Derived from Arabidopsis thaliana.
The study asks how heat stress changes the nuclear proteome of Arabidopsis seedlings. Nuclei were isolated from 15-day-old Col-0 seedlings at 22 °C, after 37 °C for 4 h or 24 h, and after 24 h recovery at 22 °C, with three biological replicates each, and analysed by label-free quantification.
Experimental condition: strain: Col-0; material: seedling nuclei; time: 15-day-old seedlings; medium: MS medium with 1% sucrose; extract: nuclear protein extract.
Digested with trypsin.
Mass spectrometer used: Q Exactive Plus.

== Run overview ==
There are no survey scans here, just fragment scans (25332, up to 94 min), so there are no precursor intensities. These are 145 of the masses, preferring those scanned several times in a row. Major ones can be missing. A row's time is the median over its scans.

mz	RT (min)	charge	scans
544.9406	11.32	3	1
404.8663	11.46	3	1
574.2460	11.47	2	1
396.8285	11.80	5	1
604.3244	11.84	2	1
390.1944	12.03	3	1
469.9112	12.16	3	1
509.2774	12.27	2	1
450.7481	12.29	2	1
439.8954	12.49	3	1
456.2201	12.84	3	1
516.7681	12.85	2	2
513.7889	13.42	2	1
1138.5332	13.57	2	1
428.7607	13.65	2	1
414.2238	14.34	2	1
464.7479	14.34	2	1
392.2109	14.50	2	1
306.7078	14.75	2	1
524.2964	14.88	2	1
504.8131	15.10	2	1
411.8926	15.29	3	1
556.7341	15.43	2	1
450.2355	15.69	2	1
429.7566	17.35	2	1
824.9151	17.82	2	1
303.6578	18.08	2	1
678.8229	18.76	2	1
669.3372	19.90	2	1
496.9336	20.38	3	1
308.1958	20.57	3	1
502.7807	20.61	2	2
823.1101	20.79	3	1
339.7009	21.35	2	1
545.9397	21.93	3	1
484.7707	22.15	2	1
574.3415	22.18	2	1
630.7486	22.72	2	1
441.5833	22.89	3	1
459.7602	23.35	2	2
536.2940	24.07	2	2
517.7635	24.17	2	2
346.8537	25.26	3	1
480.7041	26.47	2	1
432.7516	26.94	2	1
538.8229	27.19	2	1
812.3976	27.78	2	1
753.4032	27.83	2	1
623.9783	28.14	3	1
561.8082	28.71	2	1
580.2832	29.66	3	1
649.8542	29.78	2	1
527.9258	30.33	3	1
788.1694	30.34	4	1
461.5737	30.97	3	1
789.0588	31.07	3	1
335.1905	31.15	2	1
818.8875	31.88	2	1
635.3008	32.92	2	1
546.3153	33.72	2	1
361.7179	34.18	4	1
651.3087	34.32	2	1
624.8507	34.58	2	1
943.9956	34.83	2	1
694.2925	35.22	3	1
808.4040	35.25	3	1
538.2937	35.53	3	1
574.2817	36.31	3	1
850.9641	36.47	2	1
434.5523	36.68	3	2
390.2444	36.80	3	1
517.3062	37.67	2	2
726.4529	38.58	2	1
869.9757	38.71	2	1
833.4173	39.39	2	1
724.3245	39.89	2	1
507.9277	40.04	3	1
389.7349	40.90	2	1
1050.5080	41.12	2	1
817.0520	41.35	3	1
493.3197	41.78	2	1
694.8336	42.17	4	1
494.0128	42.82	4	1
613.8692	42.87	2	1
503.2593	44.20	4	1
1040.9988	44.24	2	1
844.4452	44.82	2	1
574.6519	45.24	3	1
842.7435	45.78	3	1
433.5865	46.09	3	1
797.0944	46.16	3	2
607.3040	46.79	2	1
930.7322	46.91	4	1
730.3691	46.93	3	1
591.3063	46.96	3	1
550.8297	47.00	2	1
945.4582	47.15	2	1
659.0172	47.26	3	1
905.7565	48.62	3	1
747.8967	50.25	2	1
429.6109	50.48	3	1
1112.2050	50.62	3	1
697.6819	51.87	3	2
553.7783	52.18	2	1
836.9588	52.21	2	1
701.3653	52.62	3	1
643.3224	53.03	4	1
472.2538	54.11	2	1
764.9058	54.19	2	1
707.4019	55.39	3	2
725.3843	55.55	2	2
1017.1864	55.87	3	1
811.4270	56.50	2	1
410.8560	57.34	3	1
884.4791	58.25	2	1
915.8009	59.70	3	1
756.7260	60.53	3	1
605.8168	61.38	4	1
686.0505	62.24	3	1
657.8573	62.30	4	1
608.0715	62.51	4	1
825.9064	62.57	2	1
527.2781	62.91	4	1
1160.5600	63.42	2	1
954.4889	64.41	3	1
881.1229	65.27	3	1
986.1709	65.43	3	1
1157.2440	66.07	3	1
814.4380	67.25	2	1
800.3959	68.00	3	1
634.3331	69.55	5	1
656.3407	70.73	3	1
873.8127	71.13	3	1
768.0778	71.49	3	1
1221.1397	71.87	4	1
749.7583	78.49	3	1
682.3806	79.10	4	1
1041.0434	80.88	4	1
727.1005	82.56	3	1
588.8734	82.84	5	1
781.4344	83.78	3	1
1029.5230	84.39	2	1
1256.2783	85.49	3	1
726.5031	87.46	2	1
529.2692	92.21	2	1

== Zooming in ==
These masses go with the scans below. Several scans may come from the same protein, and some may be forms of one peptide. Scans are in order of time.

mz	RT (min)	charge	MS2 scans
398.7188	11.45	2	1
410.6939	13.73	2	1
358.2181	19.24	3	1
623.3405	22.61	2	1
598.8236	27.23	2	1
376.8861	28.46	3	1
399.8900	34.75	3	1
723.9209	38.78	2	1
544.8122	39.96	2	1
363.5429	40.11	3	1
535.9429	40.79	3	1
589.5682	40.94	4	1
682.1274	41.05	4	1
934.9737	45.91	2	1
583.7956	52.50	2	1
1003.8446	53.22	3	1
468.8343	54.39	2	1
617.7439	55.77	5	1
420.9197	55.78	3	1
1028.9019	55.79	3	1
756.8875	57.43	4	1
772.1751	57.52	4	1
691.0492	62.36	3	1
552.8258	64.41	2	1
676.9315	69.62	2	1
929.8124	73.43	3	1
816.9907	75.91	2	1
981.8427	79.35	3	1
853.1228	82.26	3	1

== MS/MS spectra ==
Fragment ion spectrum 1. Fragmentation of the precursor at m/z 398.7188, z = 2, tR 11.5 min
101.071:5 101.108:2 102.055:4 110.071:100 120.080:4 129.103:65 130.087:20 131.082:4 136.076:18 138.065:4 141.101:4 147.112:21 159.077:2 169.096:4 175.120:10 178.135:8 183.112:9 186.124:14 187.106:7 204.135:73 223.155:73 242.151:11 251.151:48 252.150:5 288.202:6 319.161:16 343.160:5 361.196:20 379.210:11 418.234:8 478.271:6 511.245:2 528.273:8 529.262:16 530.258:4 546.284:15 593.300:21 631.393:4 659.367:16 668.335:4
Peptide: HIQVDGK [0.99]
Protein: Small ribosomal subunit protein eS4z (RPS4A, Q93VH9) (or a close relative)
What each peak is:
| m/z | ion |
|---|---|
| 147.112 | y_1 +K |
| 204.135 | y_2 +G |
| 319.161 | y_3 +D |
| 418.234 | y_4 +V |
| 546.284 | y_5 +Q |
| 659.367 | y_6 +I |
| 251.151 | b_2 +HI |
| 379.210 | b_3 +Q |
| 478.271 | b_4 +V |
| 593.300 | b_5 +D |
| 129.103 | y_1-H2O |
| 130.087 | y_1-NH3 |
| 186.124 | y_2-H2O |
| 187.106 | y_2-NH3 |
| 528.273 | y_5-H2O |
| 529.262 | y_5-NH3 |
| 361.196 | b_3-H2O |
| 223.155 | a_2 |
| 242.151 | int(IQ) |
| 343.160 | int(QVD) |
| 101.071 | Imm-Q |
| 101.108 | Imm-K |
| 110.071 | Imm-H |

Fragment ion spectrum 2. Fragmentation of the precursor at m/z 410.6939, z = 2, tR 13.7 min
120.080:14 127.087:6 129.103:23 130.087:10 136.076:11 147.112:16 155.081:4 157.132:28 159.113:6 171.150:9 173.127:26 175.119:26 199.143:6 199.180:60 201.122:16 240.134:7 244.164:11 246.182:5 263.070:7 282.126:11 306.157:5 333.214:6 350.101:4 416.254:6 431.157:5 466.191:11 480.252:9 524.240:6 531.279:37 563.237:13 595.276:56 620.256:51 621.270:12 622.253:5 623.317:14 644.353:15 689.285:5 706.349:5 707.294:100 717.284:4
Peptide: ISGPC[Carbamidomethyl]MR [0.99]
Protein: Embryo-specific protein ATS3A (ATS3A, Q681K2)
What each peak is:
| m/z | ion |
|---|---|
| 175.119 | y_1 +R |
| 306.157 | y_2 +M |
| 466.191 | y_3 +C[Carbamidomethyl] |
| 563.237 | y_4 +P |
| 282.126 | y_4++ |
| 620.256 | y_5 +G |
| 707.294 | y_6 +S |
| 201.122 | b_2 +IS |
| 689.285 | y_6-H2O |
| 240.134 | b_3-H2O |
| 173.127 | a_2 |
| 127.087 | int(GP-CO) |
| 155.081 | int(GP) |

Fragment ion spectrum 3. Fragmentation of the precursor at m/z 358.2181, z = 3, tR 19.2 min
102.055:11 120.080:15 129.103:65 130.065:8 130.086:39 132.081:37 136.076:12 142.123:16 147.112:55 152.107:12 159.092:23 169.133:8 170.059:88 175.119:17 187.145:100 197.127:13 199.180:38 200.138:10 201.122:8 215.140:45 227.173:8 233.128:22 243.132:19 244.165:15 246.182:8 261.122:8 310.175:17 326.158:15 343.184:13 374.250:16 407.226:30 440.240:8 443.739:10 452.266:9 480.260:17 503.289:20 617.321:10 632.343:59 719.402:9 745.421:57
Peptide: LTIIEEARK [0.95]
Protein: Small ribosomal subunit protein eS4z (RPS4A, Q93VH9) (or a close relative)
What each peak is:
| m/z | ion |
|---|---|
| 147.112 | y_1 +K |
| 374.250 | y_3 +AR |
| 503.289 | y_4 +E |
| 632.343 | y_5 +E |
| 745.421 | y_6 +I |
| 215.140 | b_2 +LT |
| 129.103 | y_1-H2O |
| 130.086 | y_1-NH3 |
| 197.127 | b_2-H2O |
| 187.145 | a_2 |
| 199.180 | int(II-CO) |
| 227.173 | int(II) |
| 243.132 | int(IE) |
| 102.055 | Imm-E |

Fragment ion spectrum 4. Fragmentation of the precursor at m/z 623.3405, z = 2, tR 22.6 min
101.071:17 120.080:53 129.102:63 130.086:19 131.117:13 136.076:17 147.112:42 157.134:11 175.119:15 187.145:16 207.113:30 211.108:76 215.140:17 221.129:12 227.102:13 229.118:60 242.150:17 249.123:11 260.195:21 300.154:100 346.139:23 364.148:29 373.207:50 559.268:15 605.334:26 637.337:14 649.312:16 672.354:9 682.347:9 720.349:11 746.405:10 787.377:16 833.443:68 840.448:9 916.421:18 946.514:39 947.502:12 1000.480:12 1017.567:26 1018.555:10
Peptide: EIGLLEESISR [0.70]
Protein: Trichohyalin-like protein (DUF3444) (At4g27980, A0A178V490), if the peptide is right
What each peak is:
| m/z | ion |
|---|---|
| 175.119 | y_1 +R |
| 720.349 | y_6 |
| 833.443 | y_7 +L |
| 946.514 | y_8 +L |
| 300.154 | b_3 +EIG |
| 215.140 | a_2 |

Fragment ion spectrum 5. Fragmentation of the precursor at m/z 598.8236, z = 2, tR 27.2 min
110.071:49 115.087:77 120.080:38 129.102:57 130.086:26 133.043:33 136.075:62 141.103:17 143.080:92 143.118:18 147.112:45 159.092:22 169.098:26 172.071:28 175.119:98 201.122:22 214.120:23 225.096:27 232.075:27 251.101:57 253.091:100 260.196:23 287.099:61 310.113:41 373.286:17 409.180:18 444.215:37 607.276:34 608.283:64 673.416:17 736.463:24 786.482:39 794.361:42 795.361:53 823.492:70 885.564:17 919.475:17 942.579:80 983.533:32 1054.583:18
Peptide: AAAC[Carbamidomethyl]SYTVIIK [0.99]
Protein: Embryo-specific protein ATS3A (ATS3A, Q681K2)
What each peak is:
| m/z | ion |
|---|---|
| 147.112 | y_1 +K |
| 260.196 | y_2 +I |
| 373.286 | y_3 +I |
| 736.463 | y_6 +YTV |
| 823.492 | y_7 +S |
| 983.533 | y_8 +C[Carbamidomethyl] |
| 143.080 | b_2 +AA |
| 214.120 | b_3 +A |
| 129.102 | y_1-H2O |
| 130.086 | y_1-NH3 |
| 115.087 | a_2 |
| 133.043 | Imm-C(cam) |
| 136.075 | Imm-Y |

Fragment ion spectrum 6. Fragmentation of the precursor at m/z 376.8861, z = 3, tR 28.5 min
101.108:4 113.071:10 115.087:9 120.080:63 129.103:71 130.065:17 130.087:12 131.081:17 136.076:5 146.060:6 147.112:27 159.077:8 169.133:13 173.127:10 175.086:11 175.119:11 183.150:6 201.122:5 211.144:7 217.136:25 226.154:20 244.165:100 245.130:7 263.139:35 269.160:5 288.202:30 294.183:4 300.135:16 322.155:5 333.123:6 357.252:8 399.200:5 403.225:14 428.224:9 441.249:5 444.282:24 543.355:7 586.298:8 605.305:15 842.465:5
Peptide: GTKPW[Oxidation]VSLPK [0.70]; else GTKP[Oxidation]WVSLPK [0.05]
The peaks do not settle the modification site.
Protein: Small ribosomal subunit protein eS4z (RPS4A, Q93VH9) (or a close relative), if the peptide is right
What each peak is, taking the likeliest candidate:
| m/z | ion |
|---|---|
| 147.112 | y_1 +K |
| 244.165 | y_2 +P |
| 357.252 | y_3 +L |
| 444.282 | y_4 +S |
| 543.355 | y_5 +V |
| 842.465 | y_7 +PW[Oxidation] |
| 159.077 | b_2 +GT |
| 586.298 | b_5 +KPW[Oxidation] |
| 129.103 | y_1-H2O |
| 130.087 | y_1-NH3 |
| 226.154 | y_2-H2O |
| 269.160 | b_3-H2O |
| 131.081 | a_2 |
| 399.200 | int(PW[Oxidation]V) |
| 101.108 | Imm-K |

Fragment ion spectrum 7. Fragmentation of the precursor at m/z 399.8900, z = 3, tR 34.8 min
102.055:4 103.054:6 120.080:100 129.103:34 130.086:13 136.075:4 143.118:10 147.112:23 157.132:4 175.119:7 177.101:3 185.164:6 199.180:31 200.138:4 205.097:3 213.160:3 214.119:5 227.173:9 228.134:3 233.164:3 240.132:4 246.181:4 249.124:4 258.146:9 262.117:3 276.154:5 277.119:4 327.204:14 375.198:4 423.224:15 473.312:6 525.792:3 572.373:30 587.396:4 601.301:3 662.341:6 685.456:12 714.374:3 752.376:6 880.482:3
Peptide: FGLKDTIFEK [0.99]
Protein: hypothetical protein (AT9943_LOCUS16536, A0A7G2F559)
What each peak is:
| m/z | ion |
|---|---|
| 147.112 | y_1 +K |
| 276.154 | y_2 +E |
| 423.224 | y_3 +F |
| 752.376 | y_6 +DTI |
| 880.482 | y_7 +K |
| 525.792 | y_9++ +GL |
| 205.097 | b_2 +FG |
| 662.341 | b_6 |
| 129.103 | y_1-H2O |
| 130.086 | y_1-NH3 |
| 258.146 | y_2-H2O |
| 177.101 | a_2 |
| 249.124 | int(FE-CO) |
| 277.119 | int(FE) |
| 102.055 | Imm-E |
| 120.080 | Imm-F |

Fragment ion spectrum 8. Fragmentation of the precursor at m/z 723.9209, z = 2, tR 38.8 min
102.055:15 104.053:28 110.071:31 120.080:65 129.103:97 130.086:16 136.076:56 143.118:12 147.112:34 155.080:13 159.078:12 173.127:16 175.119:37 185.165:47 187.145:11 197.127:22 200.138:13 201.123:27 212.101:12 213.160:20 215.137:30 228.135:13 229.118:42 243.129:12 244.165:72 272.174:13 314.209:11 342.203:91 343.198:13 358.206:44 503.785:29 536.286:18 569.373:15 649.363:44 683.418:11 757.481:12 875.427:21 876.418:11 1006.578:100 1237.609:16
Peptide: IDIVPGPGQVIPNK [0.90]
Protein: Ras-related protein RABA4a (RABA4A, Q9FJN8)
What each peak is:
| m/z | ion |
|---|---|
| 147.112 | y_1 +K |
| 358.206 | y_3 +PN |
| 1006.578 | y_10 |
| 503.785 | y_10++ |
| 229.118 | b_2 +ID |
| 342.203 | b_3 +I |
| 129.103 | y_1-H2O |
| 130.086 | y_1-NH3 |
| 201.123 | a_2 |
| 314.209 | a_3 |
| 212.101 | int(GPG) |
| 536.286 | int(PGPGQV) |

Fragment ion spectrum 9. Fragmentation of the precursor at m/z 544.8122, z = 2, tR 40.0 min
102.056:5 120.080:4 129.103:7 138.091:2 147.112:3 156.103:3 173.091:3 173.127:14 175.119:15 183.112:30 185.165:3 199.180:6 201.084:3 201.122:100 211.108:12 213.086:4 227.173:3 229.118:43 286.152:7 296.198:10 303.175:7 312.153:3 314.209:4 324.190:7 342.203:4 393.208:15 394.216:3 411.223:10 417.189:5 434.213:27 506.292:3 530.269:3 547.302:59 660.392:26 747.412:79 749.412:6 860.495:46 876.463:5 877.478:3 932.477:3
Peptide: EVISILMQR [0.99]
Protein: Small ribosomal subunit protein eS4z (RPS4A, Q93VH9) (or a close relative)
What each peak is:
| m/z | ion |
|---|---|
| 175.119 | y_1 +R |
| 303.175 | y_2 +Q |
| 434.213 | y_3 +M |
| 547.302 | y_4 +L |
| 660.392 | y_5 +I |
| 747.412 | y_6 +S |
| 860.495 | y_7 +I |
| 229.118 | b_2 +EV |
| 342.203 | b_3 +I |
| 286.152 | y_2-NH3 |
| 417.189 | y_3-NH3 |
| 530.269 | y_4-NH3 |
| 211.108 | b_2-H2O |
| 324.190 | b_3-H2O |
| 411.223 | b_4-H2O |
| 102.056 | a_1 |
| 201.122 | a_2 |
| 314.209 | a_3 |
| 199.180 | int(IL-CO) |
| 227.173 | int(IL) |

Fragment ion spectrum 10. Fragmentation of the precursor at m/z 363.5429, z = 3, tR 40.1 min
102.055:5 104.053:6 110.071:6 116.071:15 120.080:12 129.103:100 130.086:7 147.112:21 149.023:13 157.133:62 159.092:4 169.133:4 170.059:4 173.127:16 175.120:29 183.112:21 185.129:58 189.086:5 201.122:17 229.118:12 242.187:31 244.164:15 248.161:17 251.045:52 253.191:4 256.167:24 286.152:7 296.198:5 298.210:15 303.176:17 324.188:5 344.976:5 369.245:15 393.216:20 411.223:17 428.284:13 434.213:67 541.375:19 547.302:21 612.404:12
The same neutral mass as scan 9, in a different charge state and at about the same time. Shared peaks include that scan's b_2, y_1, y_2, y_3 and y_4.
Peptide: EVISILMQR [0.99]
Protein: Small ribosomal subunit protein eS4z (RPS4A, Q93VH9) (or a close relative)
What each peak is:
| m/z | ion |
|---|---|
| 175.120 | y_1 +R |
| 303.176 | y_2 +Q |
| 434.213 | y_3 +M |
| 547.302 | y_4 +L |
| 229.118 | b_2 +EV |
| 286.152 | y_2-NH3 |
| 324.188 | b_3-H2O |
| 411.223 | b_4-H2O |
| 102.055 | a_1 |
| 201.122 | a_2 |
| 104.053 | Imm-M |

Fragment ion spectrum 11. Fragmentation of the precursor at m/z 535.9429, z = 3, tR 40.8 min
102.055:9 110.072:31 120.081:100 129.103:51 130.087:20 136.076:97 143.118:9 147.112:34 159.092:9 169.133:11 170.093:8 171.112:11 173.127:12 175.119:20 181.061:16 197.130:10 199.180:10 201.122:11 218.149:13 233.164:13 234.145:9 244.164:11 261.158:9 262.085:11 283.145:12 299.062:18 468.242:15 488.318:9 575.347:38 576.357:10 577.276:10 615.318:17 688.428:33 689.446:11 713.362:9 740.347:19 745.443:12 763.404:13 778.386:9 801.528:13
Peptide: NM[Oxidation]YDQHLLSSILR [0.99]
Protein: Glutathione synthetase, chloroplastic (GSH2, P46416)
What each peak is:
| m/z | ion |
|---|---|
| 175.119 | y_1 +R |
| 488.318 | y_4 +SIL |
| 575.347 | y_5 +S |
| 688.428 | y_6 +L |
| 801.528 | y_7 +L |
| 262.085 | b_2 +NM[Oxidation] |
| 110.072 | Imm-H |
| 136.076 | Imm-Y |

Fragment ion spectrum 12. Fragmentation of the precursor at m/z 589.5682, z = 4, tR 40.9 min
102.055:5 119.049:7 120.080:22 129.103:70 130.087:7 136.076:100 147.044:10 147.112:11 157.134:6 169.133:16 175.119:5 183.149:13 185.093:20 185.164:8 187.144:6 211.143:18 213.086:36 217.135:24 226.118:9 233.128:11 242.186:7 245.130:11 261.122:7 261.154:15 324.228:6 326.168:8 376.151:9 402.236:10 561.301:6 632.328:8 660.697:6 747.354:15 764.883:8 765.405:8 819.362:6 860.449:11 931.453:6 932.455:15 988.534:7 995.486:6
Peptide: YPDPLIKPNDTIKLDLEENK [0.90]
Protein: Small ribosomal subunit protein eS4z (RPS4A, Q93VH9) (or a close relative)
What each peak is:
| m/z | ion |
|---|---|
| 147.112 | y_1 +K |
| 261.154 | y_2 +N |
| 632.328 | y_5 +LEE |
| 747.354 | y_6 +D |
| 860.449 | y_7 +L |
| 988.534 | y_8 +K |
| 764.883 | y_13++ |
| 660.697 | y_17+++ |
| 261.122 | b_2 +YP |
| 376.151 | b_3 +D |
| 129.103 | y_1-H2O |
| 130.087 | y_1-NH3 |
| 233.128 | a_2 |
| 324.228 | int(PLI) |
| 326.168 | int(DPL) |
| 102.055 | Imm-E |
| 136.076 | Imm-Y |

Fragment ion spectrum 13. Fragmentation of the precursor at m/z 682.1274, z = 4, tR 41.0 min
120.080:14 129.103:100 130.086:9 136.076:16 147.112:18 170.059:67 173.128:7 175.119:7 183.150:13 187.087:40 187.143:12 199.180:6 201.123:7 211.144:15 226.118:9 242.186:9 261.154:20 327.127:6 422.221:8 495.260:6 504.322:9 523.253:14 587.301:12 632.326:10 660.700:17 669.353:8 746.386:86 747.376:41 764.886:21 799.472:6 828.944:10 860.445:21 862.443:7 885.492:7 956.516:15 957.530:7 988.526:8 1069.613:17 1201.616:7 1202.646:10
Relative to scan 12, the neutral mass is about 370.24 Da heavier. Shared peaks include scan 12's y_1, y_2, y_5, y_7, y_8, y_13++ and y_17+++. Moved by the same mass: scan 12's b_3 to 746.386 (b_6 here).
Peptide: TIRYPDPLIKPNDTIKLDLEENK [0.99]
Protein: Small ribosomal subunit protein eS4z (RPS4A, Q93VH9) (or a close relative)
What each peak is:
| m/z | ion |
|---|---|
| 147.112 | y_1 +K |
| 261.154 | y_2 +N |
| 632.326 | y_5 +LEE |
| 860.445 | y_7 +LD |
| 988.526 | y_8 +K |
| 1202.646 | y_10 +TI |
| 764.886 | y_13++ +PND |
| 828.944 | y_14++ +K |
| 885.492 | y_15++ +I |
| 660.700 | y_17+++ +PL |
| 746.386 | b_6 |
| 422.221 | b_7++ +P |
| 956.516 | b_8 +L |
| 1069.613 | b_9 +I |
| 129.103 | y_1-H2O |
| 130.086 | y_1-NH3 |
| 187.087 | y_3-NH3++ |
| 187.143 | a_2 |
| 183.150 | int(PL-CO) |
| 211.144 | int(PL) |
| 242.186 | int(IK) |
| 327.127 | int(PND) |
| 669.353 | int(PNDTIK) |
| 136.076 | Imm-Y |

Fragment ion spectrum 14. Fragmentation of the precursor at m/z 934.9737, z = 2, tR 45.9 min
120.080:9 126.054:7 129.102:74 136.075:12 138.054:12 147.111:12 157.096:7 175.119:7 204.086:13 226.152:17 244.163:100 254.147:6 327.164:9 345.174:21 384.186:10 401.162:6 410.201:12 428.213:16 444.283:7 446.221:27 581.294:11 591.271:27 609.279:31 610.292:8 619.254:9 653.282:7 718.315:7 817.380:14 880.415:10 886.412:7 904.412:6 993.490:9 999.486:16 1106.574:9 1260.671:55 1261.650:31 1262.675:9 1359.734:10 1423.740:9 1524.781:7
Peptide: TDKTYPAGFMDVVSIPK [0.90]
Protein: Small ribosomal subunit protein eS4z (RPS4A, Q93VH9) (or a close relative)
What each peak is:
| m/z | ion |
|---|---|
| 147.111 | y_1 +K |
| 244.163 | y_2 +P |
| 444.283 | y_4 +SI |
| 1260.671 | y_12 |
| 1423.740 | y_13 +Y |
| 1524.781 | y_14 +T |
| 345.174 | b_3 +TDK |
| 446.221 | b_4 +T |
| 609.279 | b_5 +Y |
| 129.102 | y_1-H2O |
| 226.152 | y_2-H2O |
| 327.164 | b_3-H2O |
| 428.213 | b_4-H2O |
| 591.271 | b_5-H2O |
| 817.380 | b_8-NH3 |
| 619.254 | int(PAGFMD) |
| 120.080 | Imm-F |
| 136.075 | Imm-Y |

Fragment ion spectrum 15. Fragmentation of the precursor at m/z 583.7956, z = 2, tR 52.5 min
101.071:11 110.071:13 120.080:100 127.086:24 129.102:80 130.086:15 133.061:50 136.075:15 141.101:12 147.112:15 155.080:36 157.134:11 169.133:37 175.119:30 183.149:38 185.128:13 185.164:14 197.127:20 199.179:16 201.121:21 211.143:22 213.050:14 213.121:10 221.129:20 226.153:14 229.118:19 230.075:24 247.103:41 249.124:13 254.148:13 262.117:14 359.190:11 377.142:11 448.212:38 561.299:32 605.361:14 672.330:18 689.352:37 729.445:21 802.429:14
Peptide: GPVSFLATFNN [0.90]
Protein: Chlorophyll a-b binding protein CP29.3, chloroplastic (LHCB4.3, Q9S7W1)
What each peak is:
| m/z | ion |
|---|---|
| 133.061 | y_1 +N |
| 247.103 | y_2 +N |
| 155.080 | b_2 +GP |
| 254.148 | b_3 +V |
| 230.075 | y_2-NH3 |
| 377.142 | y_3-NH3 |
| 127.086 | a_2 |
| 226.153 | a_3 |
| 120.080 | Imm-F |

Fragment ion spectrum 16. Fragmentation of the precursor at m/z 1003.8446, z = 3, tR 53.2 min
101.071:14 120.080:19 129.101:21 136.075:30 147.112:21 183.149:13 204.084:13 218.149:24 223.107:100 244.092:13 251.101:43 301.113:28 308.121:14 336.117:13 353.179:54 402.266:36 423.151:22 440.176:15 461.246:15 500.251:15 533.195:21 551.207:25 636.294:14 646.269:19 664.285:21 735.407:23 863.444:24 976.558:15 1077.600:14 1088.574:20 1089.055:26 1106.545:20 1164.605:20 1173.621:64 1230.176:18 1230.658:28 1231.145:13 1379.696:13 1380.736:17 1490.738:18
Peptide: SYGDQIGIDSERVPINTSTIQFADALAK [0.99]
Protein: Glutathione synthetase, chloroplastic (GSH2, P46416)
What each peak is:
| m/z | ion |
|---|---|
| 147.112 | y_1 +K |
| 218.149 | y_2 +A |
| 402.266 | y_4 +AL |
| 735.407 | y_7 +FAD |
| 976.558 | y_9 +IQ |
| 1077.600 | y_10 +T |
| 1164.605 | y_11 +S |
| 1379.696 | y_13 +NT |
| 1088.574 | y_20++ |
| 1173.621 | y_22++ +GI |
| 1230.176 | y_23++ +I |
| 251.101 | b_2 +SY |
| 308.121 | b_3 +G |
| 423.151 | b_4 +D |
| 551.207 | b_5 +Q |
| 664.285 | b_6 +I |
| 129.101 | y_1-H2O |
| 533.195 | b_5-H2O |
| 223.107 | a_2 |
| 636.294 | a_6 |
| 244.092 | int(DQ) |
| 301.113 | int(GDQ) |
| 336.117 | int(YGD) |
| 101.071 | Imm-Q |
| 120.080 | Imm-F |
| 136.075 | Imm-Y |

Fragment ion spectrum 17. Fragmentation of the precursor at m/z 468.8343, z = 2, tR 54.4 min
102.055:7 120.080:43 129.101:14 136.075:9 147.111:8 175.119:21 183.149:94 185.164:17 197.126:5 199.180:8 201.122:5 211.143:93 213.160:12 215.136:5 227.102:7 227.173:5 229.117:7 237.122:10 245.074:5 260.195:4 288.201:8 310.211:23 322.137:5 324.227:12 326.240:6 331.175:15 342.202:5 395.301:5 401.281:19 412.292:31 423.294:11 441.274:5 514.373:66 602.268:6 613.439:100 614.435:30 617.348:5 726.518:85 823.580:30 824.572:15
Peptide: LPLVLIIR [0.99]
Protein: Small ribosomal subunit protein eS4z (RPS4A, Q93VH9) (or a close relative)
What each peak is:
| m/z | ion |
|---|---|
| 175.119 | y_1 +R |
| 288.201 | y_2 +I |
| 401.281 | y_3 +I |
| 514.373 | y_4 +L |
| 613.439 | y_5 +V |
| 726.518 | y_6 +L |
| 823.580 | y_7 +P |
| 412.292 | y_7++ |
| 211.143 | b_2 +LP |
| 324.227 | b_3 +L |
| 423.294 | b_4 +V |
| 183.149 | a_2 |
| 395.301 | a_4 |
| 185.164 | int(LV-CO) |
| 199.180 | int(LI-CO) |
| 213.160 | int(LV) |
| 227.173 | int(LI) |
| 310.211 | int(PLV) |
| 326.240 | int(LVL) |

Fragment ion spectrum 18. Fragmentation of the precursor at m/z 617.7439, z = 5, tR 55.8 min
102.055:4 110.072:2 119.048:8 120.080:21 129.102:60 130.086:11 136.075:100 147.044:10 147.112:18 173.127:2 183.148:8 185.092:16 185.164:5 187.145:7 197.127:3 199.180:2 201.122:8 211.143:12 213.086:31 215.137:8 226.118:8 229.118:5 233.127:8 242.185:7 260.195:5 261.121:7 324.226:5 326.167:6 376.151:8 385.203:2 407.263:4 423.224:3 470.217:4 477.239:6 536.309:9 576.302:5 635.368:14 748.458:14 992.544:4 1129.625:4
Compared with scan 12, this peptide measures about 729.44 Da heavier. The peaks in common include scan 12's b_2, b_3 and y_1. Moved by the same mass, divided by the ion's charge: that scan's y_13++ to 1129.625 (y_19++ here).
Peptide: YPDPLIKPNDTIKLDLEENKIVEFIK [0.90]
Protein: Small ribosomal subunit protein eS4z (RPS4A, Q93VH9) (or a close relative)
What each peak is:
| m/z | ion |
|---|---|
| 147.112 | y_1 +K |
| 260.195 | y_2 +I |
| 407.263 | y_3 +F |
| 536.309 | y_4 +E |
| 635.368 | y_5 +V |
| 748.458 | y_6 +I |
| 1129.625 | y_19++ |
| 261.121 | b_2 +YP |
| 376.151 | b_3 +D |
| 129.102 | y_1-H2O |
| 130.086 | y_1-NH3 |
| 242.185 | y_2-H2O |
| 233.127 | a_2 |
| 183.148 | int(PL-CO) |
| 185.092 | int(PD-CO) |
| 187.145 | int(TI-CO) |
| 197.127 | int(TI-H2O) |
| 201.122 | int(LD-CO) |
| 211.143 | int(PL) |
| 213.086 | int(PD) |
| 215.137 | int(TI) |
| 229.118 | int(LD) |
| 324.226 | int(PLI) |
| 326.167 | int(DPL) |
| 423.224 | int(PDPL) |
| 102.055 | Imm-E |
| 120.080 | Imm-F |
| 136.075 | Imm-Y |

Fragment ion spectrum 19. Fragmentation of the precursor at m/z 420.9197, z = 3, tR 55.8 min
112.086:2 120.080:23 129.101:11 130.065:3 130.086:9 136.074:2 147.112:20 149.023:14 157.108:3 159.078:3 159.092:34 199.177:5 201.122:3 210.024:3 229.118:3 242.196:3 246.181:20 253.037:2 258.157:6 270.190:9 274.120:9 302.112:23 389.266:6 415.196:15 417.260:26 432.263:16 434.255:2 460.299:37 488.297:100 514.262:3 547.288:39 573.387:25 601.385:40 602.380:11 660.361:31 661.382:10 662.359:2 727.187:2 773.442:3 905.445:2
Peptide: RIFALLDWVK [0.99]
Protein: hypothetical protein (AT9943_LOCUS19915, A0A7G2F9X6)
What each peak is:
| m/z | ion |
|---|---|
| 147.112 | y_1 +K |
| 246.181 | y_2 +V |
| 432.263 | y_3 +W |
| 547.288 | y_4 +D |
| 660.361 | y_5 +L |
| 773.442 | y_6 +L |
| 270.190 | b_2 +RI |
| 417.260 | b_3 +F |
| 488.297 | b_4 +A |
| 601.385 | b_5 +L |
| 129.101 | y_1-H2O |
| 130.086 | y_1-NH3 |
| 242.196 | a_2 |
| 389.266 | a_3 |
| 460.299 | a_4 |
| 573.387 | a_5 |
| 201.122 | int(LD-CO) |
| 229.118 | int(LD) |
| 274.120 | int(DW-CO) |
| 302.112 | int(DW) |
| 415.196 | int(LDW) |
| 514.262 | int(LDWV) |
| 112.086 | Imm-R-NH3 |
| 120.080 | Imm-F |
| 159.092 | Imm-W |

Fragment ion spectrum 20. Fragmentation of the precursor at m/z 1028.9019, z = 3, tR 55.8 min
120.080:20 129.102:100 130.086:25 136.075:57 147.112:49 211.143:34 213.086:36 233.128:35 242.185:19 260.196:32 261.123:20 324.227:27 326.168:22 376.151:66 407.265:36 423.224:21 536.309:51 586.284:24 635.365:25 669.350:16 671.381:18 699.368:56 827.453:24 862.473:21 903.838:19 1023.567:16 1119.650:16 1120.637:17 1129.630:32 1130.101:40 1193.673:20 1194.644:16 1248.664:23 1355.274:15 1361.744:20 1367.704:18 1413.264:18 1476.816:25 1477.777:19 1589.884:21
Same neutral mass as scan 18, in a different charge state and at about the same time. Shared peaks include that scan's b_2, b_3, y_1, y_2, y_3, y_4, y_5 and y_19++.
Peptide: YPDPLIKPNDTIKLDLEENKIVEFIK [0.99]
Protein: Small ribosomal subunit protein eS4z (RPS4A, Q93VH9) (or a close relative)
What each peak is:
| m/z | ion |
|---|---|
| 147.112 | y_1 +K |
| 260.196 | y_2 +I |
| 407.265 | y_3 +F |
| 536.309 | y_4 +E |
| 635.365 | y_5 +V |
| 1119.650 | y_9 |
| 1248.664 | y_10 +E |
| 1361.744 | y_11 +L |
| 1476.816 | y_12 +D |
| 1589.884 | y_13 +L |
| 1129.630 | y_19++ |
| 1193.673 | y_20++ +K |
| 1355.274 | y_23++ +PLI |
| 261.123 | b_2 +YP |
| 376.151 | b_3 +D |
| 586.284 | b_5 +PL |
| 699.368 | b_6 +I |
| 827.453 | b_7 +K |
| 1367.704 | b_12 |
| 862.473 | b_15++ +KLD |
| 1413.264 | b_24++ |
| 129.102 | y_1-H2O |
| 130.086 | y_1-NH3 |
| 242.185 | y_2-H2O |
| 1477.777 | b_13-H2O |
| 233.128 | a_2 |
| 211.143 | int(PL) |
| 213.086 | int(PD) |
| 324.227 | int(PLI) |
| 326.168 | int(DPL) |
| 423.224 | int(PDPL) |
| 120.080 | Imm-F |
| 136.075 | Imm-Y |

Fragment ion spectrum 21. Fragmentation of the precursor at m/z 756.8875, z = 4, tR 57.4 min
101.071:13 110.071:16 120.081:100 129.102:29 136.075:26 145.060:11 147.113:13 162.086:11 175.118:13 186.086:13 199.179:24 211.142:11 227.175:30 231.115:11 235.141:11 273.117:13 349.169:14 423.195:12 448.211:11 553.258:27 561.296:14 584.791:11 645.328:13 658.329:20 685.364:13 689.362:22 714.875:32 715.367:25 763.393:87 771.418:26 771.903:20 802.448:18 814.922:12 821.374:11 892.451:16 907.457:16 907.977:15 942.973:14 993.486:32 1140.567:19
Peptide: GDIHGAGAAAPHLFLLSGQAFTEPIGFSDK [0.99]
Protein: hypothetical protein (AT9943_LOCUS19915, A0A7G2F9X6)
What each peak is:
| m/z | ion |
|---|---|
| 147.113 | y_1 +K |
| 349.169 | y_3 +SD |
| 553.258 | y_5 +GF |
| 763.393 | y_7 +PI |
| 892.451 | y_8 +E |
| 993.486 | y_9 +T |
| 1140.567 | y_10 +F |
| 423.195 | b_4 |
| 821.374 | b_10 |
| 584.791 | b_13++ +PHL |
| 658.329 | b_14++ +F |
| 714.875 | b_15++ +L |
| 771.418 | b_16++ +L |
| 814.922 | b_17++ +S |
| 907.457 | b_19++ +GQ |
| 942.973 | b_20++ +A |
| 129.102 | y_1-H2O |
| 145.060 | a_2 |
| 186.086 | int(GQ) |
| 199.179 | int(LL-CO) |
| 211.142 | int(PI) |
| 227.175 | int(LL) |
| 273.117 | int(SGQ) |
| 101.071 | Imm-Q |
| 110.071 | Imm-H |
| 120.081 | Imm-F |

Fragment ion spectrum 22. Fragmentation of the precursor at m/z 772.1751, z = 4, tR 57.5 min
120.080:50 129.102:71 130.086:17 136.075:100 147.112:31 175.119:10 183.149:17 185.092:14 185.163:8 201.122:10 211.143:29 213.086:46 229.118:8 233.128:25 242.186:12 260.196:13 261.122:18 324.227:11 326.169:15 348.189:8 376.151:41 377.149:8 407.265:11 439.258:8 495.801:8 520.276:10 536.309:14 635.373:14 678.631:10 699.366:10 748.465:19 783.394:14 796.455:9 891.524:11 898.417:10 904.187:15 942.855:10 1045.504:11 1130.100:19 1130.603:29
Relative to scan 20, the neutral mass is about 0.99 Da heavier. Recurring here: scan 20's b_2, b_3, b_6, y_1, y_2, y_3, y_4 and y_5. Shifted by that mass, divided by the ion's charge: scan 20's y_19++ to 1130.100.
Peptide: YPDPLIKPN[Deamidated]DTIKLDLEENKIVEFIK [0.75]
Protein: Small ribosomal subunit protein eS4z (RPS4A, Q93VH9) (or a close relative), if the peptide is right
What each peak is:
| m/z | ion |
|---|---|
| 147.112 | y_1 +K |
| 260.196 | y_2 +I |
| 407.265 | y_3 +F |
| 536.309 | y_4 +E |
| 635.373 | y_5 +V |
| 748.465 | y_6 +I |
| 495.801 | y_8++ +NK |
| 1130.100 | y_19++ |
| 796.455 | y_20+++ +K |
| 904.187 | y_23+++ +PLI |
| 261.122 | b_2 +YP |
| 376.151 | b_3 +D |
| 699.366 | b_6 +PLI |
| 520.276 | b_9++ +KPN[Deamidated] |
| 129.102 | y_1-H2O |
| 130.086 | y_1-NH3 |
| 242.186 | y_2-H2O |
| 233.128 | a_2 |
| 183.149 | int(PL-CO) |
| 185.092 | int(PD-CO) |
| 201.122 | int(LD-CO) |
| 211.143 | int(PL) |
| 213.086 | int(PD) |
| 229.118 | int(LD) |
| 324.227 | int(PLI) |
| 326.169 | int(DPL) |
| 439.258 | int(DPLI) |
| 120.080 | Imm-F |
| 136.075 | Imm-Y |
| 1130.603 | y_19++ isotope |

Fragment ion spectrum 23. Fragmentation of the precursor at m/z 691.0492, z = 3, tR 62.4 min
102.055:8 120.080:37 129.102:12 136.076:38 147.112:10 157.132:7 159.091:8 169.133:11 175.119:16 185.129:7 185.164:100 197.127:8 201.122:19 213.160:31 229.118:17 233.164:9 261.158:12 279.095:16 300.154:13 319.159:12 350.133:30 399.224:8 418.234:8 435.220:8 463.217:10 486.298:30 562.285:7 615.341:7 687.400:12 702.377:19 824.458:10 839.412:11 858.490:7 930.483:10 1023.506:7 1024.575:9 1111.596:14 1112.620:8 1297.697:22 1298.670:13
Peptide: LVYDALVWSSLHGLVVGDK [0.99]
Protein: Glutathione synthetase, chloroplastic (GSH2, P46416)
What each peak is:
| m/z | ion |
|---|---|
| 147.112 | y_1 +K |
| 319.159 | y_3 +GD |
| 687.400 | y_7 |
| 824.458 | y_8 +H |
| 1024.575 | y_10 +SL |
| 1111.596 | y_11 +S |
| 213.160 | b_2 +LV |
| 562.285 | b_5 +YDA |
| 129.102 | y_1-H2O |
| 185.164 | a_2 |
| 157.132 | int(AL-CO) |
| 185.129 | int(AL) |
| 201.122 | int(SL) |
| 279.095 | int(YD) |
| 300.154 | int(DAL) |
| 350.133 | int(YDA) |
| 399.224 | int(DALV) |
| 463.217 | int(YDAL) |
| 136.076 | Imm-Y |
| 159.091 | Imm-W |

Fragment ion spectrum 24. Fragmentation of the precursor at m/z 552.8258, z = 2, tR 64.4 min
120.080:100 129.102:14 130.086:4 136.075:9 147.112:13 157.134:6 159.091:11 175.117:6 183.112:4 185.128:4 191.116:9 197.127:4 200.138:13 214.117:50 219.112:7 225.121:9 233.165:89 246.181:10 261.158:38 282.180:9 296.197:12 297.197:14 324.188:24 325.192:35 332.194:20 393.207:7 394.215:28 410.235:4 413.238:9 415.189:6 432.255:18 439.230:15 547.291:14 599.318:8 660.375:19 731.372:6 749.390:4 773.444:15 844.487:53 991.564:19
Against scan 19, the neutral mass is about 156.10 Da lighter. The peaks in common include scan 19's y_1, y_2, y_3, y_4, y_5 and y_6. Moved by the same mass: scan 19's b_3 to 261.158 (b_2 here), b_4 to 332.194 (b_3 here).
Peptide: IFALLDWVK [0.99]
Protein: hypothetical protein (AT9943_LOCUS19915, A0A7G2F9X6)
What each peak is:
| m/z | ion |
|---|---|
| 147.112 | y_1 +K |
| 246.181 | y_2 +V |
| 432.255 | y_3 +W |
| 547.291 | y_4 +D |
| 660.375 | y_5 +L |
| 773.444 | y_6 +L |
| 844.487 | y_7 +A |
| 991.564 | y_8 +F |
| 261.158 | b_2 +IF |
| 332.194 | b_3 +A |
| 129.102 | y_1-H2O |
| 130.086 | y_1-NH3 |
| 233.165 | a_2 |
| 157.134 | int(AL-CO) |
| 185.128 | int(AL) |
| 191.116 | int(FA-CO) |
| 219.112 | int(FA) |
| 413.238 | int(ALLD) |
| 120.080 | Imm-F |
| 159.091 | Imm-W |

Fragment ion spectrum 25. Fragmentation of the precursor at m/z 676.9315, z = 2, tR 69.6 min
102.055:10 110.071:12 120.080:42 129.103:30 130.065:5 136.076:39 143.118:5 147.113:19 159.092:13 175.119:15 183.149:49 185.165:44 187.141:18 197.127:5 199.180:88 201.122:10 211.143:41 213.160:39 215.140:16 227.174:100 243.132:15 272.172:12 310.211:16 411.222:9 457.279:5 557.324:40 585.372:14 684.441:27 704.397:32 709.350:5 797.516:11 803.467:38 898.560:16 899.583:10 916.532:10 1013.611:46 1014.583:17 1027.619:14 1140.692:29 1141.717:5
Peptide: VILETIVSLLPR [0.99]
Protein: BTB/POZ domain-containing protein SR1IP1 (SR1IP1, Q66GP0)
What each peak is:
| m/z | ion |
|---|---|
| 175.119 | y_1 +R |
| 272.172 | y_2 +P |
| 585.372 | y_5 +SLL |
| 684.441 | y_6 +V |
| 797.516 | y_7 +I |
| 1027.619 | y_9 +ET |
| 1140.692 | y_10 +L |
| 213.160 | b_2 +VI |
| 185.165 | a_2 |
| 102.055 | Imm-E |

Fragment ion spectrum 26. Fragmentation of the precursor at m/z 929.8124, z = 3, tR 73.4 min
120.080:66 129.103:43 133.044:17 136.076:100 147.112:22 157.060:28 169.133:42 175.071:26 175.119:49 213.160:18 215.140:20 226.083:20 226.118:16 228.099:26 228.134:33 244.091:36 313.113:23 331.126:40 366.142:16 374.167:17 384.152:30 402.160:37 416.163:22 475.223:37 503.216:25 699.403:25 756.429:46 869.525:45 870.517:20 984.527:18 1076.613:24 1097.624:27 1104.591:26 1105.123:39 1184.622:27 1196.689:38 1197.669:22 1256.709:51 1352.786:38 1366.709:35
Peptide: SSSSAC[Carbamidomethyl]GSADVLEALGVVLDLGPEGIKR [0.90]
Protein: Anthranilate phosphoribosyltransferase, chloroplastic (PAT1, Q02166)
What each peak is:
| m/z | ion |
|---|---|
| 175.119 | y_1 +R |
| 699.403 | y_6 |
| 756.429 | y_7 +G |
| 869.525 | y_8 +L |
| 984.527 | y_9 +D |
| 1097.624 | y_10 +L |
| 1196.689 | y_11 +V |
| 1352.786 | y_13 +GV |
| 1104.591 | y_22++ |
| 1184.622 | y_23++ +C[Carbamidomethyl] |
| 175.071 | b_2 +SS |
| 157.060 | b_2-H2O |
| 244.091 | b_3-H2O |
| 331.126 | b_4-H2O |
| 402.160 | b_5-H2O |
| 133.044 | Imm-C(cam) |

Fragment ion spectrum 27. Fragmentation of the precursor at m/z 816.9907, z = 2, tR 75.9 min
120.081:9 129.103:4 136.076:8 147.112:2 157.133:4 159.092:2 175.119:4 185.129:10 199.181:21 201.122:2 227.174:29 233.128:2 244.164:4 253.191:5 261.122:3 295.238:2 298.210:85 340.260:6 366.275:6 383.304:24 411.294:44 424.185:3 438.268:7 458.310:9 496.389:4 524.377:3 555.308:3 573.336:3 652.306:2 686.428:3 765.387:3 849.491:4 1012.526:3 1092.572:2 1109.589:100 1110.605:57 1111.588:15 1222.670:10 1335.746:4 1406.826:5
Peptide: LIALIPYYIDLIGR [0.99]
Protein: hypothetical protein (AT9943_LOCUS16536, A0A7G2F559)
What each peak is:
| m/z | ion |
|---|---|
| 175.119 | y_1 +R |
| 458.310 | y_4 +LIG |
| 573.336 | y_5 +D |
| 686.428 | y_6 +I |
| 849.491 | y_7 +Y |
| 1109.589 | y_9 +PY |
| 555.308 | y_9++ |
| 1222.670 | y_10 +I |
| 1335.746 | y_11 +L |
| 1406.826 | y_12 +A |
| 227.174 | b_2 +LI |
| 298.210 | b_3 +A |
| 411.294 | b_4 +L |
| 524.377 | b_5 +I |
| 1092.572 | y_9-NH3 |
| 199.181 | a_2 |
| 383.304 | a_4 |
| 157.133 | int(IA-CO) |
| 185.129 | int(IA) |
| 233.128 | int(PY-CO) |
| 261.122 | int(PY) |
| 424.185 | int(PYY) |
| 136.076 | Imm-Y |

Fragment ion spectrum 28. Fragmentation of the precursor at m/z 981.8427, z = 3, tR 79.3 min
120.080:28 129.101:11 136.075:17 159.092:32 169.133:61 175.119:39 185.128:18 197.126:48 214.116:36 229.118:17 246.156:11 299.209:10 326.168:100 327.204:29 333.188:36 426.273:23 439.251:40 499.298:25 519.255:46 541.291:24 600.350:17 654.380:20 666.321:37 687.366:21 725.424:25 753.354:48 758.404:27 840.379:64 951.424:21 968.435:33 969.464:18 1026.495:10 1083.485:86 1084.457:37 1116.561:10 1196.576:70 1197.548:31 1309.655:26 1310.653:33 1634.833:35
Peptide: AAALVDLAEDGIGLPVEILDQSSFGESAR [0.99]
Protein: Two pore calcium channel protein 1 (TPC1, Q94KI8)
What each peak is:
| m/z | ion |
|---|---|
| 175.119 | y_1 +R |
| 246.156 | y_2 +A |
| 333.188 | y_3 +S |
| 519.255 | y_5 +GE |
| 666.321 | y_6 +F |
| 753.354 | y_7 +S |
| 840.379 | y_8 +S |
| 968.435 | y_9 +Q |
| 1083.485 | y_10 +D |
| 1196.576 | y_11 +L |
| 1309.655 | y_12 +I |
| 214.116 | b_3 +AAA |
| 327.204 | b_4 +L |
| 426.273 | b_5 +V |
| 541.291 | b_6 +D |
| 654.380 | b_7 +L |
| 725.424 | b_8 +A |
| 1026.495 | b_11 +EDG |
| 1634.833 | b_17 |
| 951.424 | y_9-NH3 |
| 299.209 | a_4 |
| 185.128 | int(AL) |
| 229.118 | int(DL) |
| 120.080 | Imm-F |
| 1310.653 | y_12 isotope |

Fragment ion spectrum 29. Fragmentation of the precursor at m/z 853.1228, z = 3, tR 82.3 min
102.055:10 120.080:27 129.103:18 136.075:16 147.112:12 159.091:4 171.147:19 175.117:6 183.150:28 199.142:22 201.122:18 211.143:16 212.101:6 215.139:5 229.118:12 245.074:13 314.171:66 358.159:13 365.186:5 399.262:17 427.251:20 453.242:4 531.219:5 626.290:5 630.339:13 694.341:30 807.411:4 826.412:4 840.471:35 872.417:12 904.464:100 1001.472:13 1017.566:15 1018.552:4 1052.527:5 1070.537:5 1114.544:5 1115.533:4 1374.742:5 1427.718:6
Peptide: VVDIPNSMTILDELLPISIEM[Oxidation]AK [0.99]
Protein: Bifunctional dTDP-4-dehydrorhamnose 3,5-epimerase/dTDP-4-dehydrorhamnose reductase (NRS/ER, Q9LQ04)
What each peak is:
| m/z | ion |
|---|---|
| 147.112 | y_1 +K |
| 365.186 | y_3 +M[Oxidation]A |
| 694.341 | y_6 +SIE |
| 807.411 | y_7 +I |
| 904.464 | y_8 +P |
| 1017.566 | y_9 +L |
| 630.339 | y_11++ +EL |
| 1374.742 | y_12 +D |
| 199.142 | b_2 +VV |
| 314.171 | b_3 +D |
| 427.251 | b_4 +I |
| 1070.537 | b_10 |
| 1427.718 | b_13 +LDE |
| 129.103 | y_1-H2O |
| 201.122 | y_2-NH3 |
| 840.471 | y_8-CH4SO |
| 1052.527 | b_10-H2O |
| 171.147 | a_2 |
| 183.150 | int(IP-CO) |
| 211.143 | int(IP) |
| 212.101 | int(PN) |
| 215.139 | int(TI) |
| 229.118 | int(DI) |
| 245.074 | int(DE) |
| 358.159 | int(LDE) |
| 531.219 | int(PNSMT) |
| 102.055 | Imm-E |

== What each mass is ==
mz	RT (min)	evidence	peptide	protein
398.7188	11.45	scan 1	HIQVDGK	RPS4A (or a close relative)
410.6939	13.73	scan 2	ISGPC[Carbamidomethyl]MR	ATS3A
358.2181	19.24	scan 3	LTIIEEARK	RPS4A (or a close relative)
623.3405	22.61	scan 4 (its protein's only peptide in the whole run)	EIGLLEESISR (uncertain)	Trichohyalin-like protein (DUF3444) (A0A178V490), if the peptide is right (rests on one peptide)
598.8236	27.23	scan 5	AAAC[Carbamidomethyl]SYTVIIK	ATS3A
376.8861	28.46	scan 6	GTKPW[Oxidation]VSLPK (uncertain)	RPS4A (or a close relative), if the peptide is right
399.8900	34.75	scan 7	FGLKDTIFEK	hypothetical protein (A0A7G2F559)
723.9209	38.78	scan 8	IDIVPGPGQVIPNK	RABA4A
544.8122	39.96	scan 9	EVISILMQR	RPS4A (or a close relative)
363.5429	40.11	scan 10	EVISILMQR	RPS4A (or a close relative)
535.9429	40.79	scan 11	NM[Oxidation]YDQHLLSSILR	GSH2
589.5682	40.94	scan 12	YPDPLIKPNDTIKLDLEENK	RPS4A (or a close relative)
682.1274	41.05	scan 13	TIRYPDPLIKPNDTIKLDLEENK	RPS4A (or a close relative)
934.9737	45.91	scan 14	TDKTYPAGFMDVVSIPK	RPS4A (or a close relative)
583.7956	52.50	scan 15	GPVSFLATFNN	LHCB4.3
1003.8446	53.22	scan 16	SYGDQIGIDSERVPINTSTIQFADALAK	GSH2
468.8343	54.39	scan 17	LPLVLIIR	RPS4A (or a close relative)
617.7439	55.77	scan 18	YPDPLIKPNDTIKLDLEENKIVEFIK	RPS4A (or a close relative)
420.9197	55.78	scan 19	RIFALLDWVK	hypothetical protein (A0A7G2F9X6)
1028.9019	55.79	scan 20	YPDPLIKPNDTIKLDLEENKIVEFIK	RPS4A (or a close relative)
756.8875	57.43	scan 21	GDIHGAGAAAPHLFLLSGQAFTEPIGFSDK	hypothetical protein (A0A7G2F9X6)
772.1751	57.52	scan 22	YPDPLIKPN[Deamidated]DTIKLDLEENKIVEFIK (uncertain)	RPS4A (or a close relative), if the peptide is right
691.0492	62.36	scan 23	LVYDALVWSSLHGLVVGDK	GSH2
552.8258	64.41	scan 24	IFALLDWVK	hypothetical protein (A0A7G2F9X6)
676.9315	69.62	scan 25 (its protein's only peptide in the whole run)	VILETIVSLLPR	SR1IP1 (rests on one peptide)
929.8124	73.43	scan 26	SSSSAC[Carbamidomethyl]GSADVLEALGVVLDLGPEGIKR	PAT1
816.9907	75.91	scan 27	LIALIPYYIDLIGR	hypothetical protein (A0A7G2F559)
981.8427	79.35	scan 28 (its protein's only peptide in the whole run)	AAALVDLAEDGIGLPVEILDQSSFGESAR	TPC1 (rests on one peptide)
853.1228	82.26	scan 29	VVDIPNSMTILDELLPISIEM[Oxidation]AK	NRS/ER

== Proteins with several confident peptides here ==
- Scans 1, 3, 9, 10, 12, 13, 14, 17, 18 and 20: 8 peptides of Small ribosomal subunit protein eS4z (RPS4A, Q93VH9). These scans cover residues 42-49, 60-75, 78-94, 146-174 and 246-254 of its 261 residues. Each could also come from a close relative. Scans 6 and 22 may belong here too.
- Scans 2 and 5: 2 peptides of Embryo-specific protein ATS3A (ATS3A, Q681K2). These scans cover residues 45-55 and 103-109 of its 179 residues.
- Scans 7 and 27: 2 peptides of hypothetical protein (AT9943_LOCUS16536, A0A7G2F559). These scans cover residues 186-195 and 383-396 of its 869 residues.
- Scans 11, 16 and 23: 3 peptides of Glutathione synthetase, chloroplastic (GSH2, P46416). These scans cover residues 82-100, 234-261 and 283-295 of its 539 residues.
- Scans 19, 21 and 24: 3 peptides of hypothetical protein (AT9943_LOCUS19915, A0A7G2F9X6). These scans cover residues 117-146 and 163-172 of its 229 residues.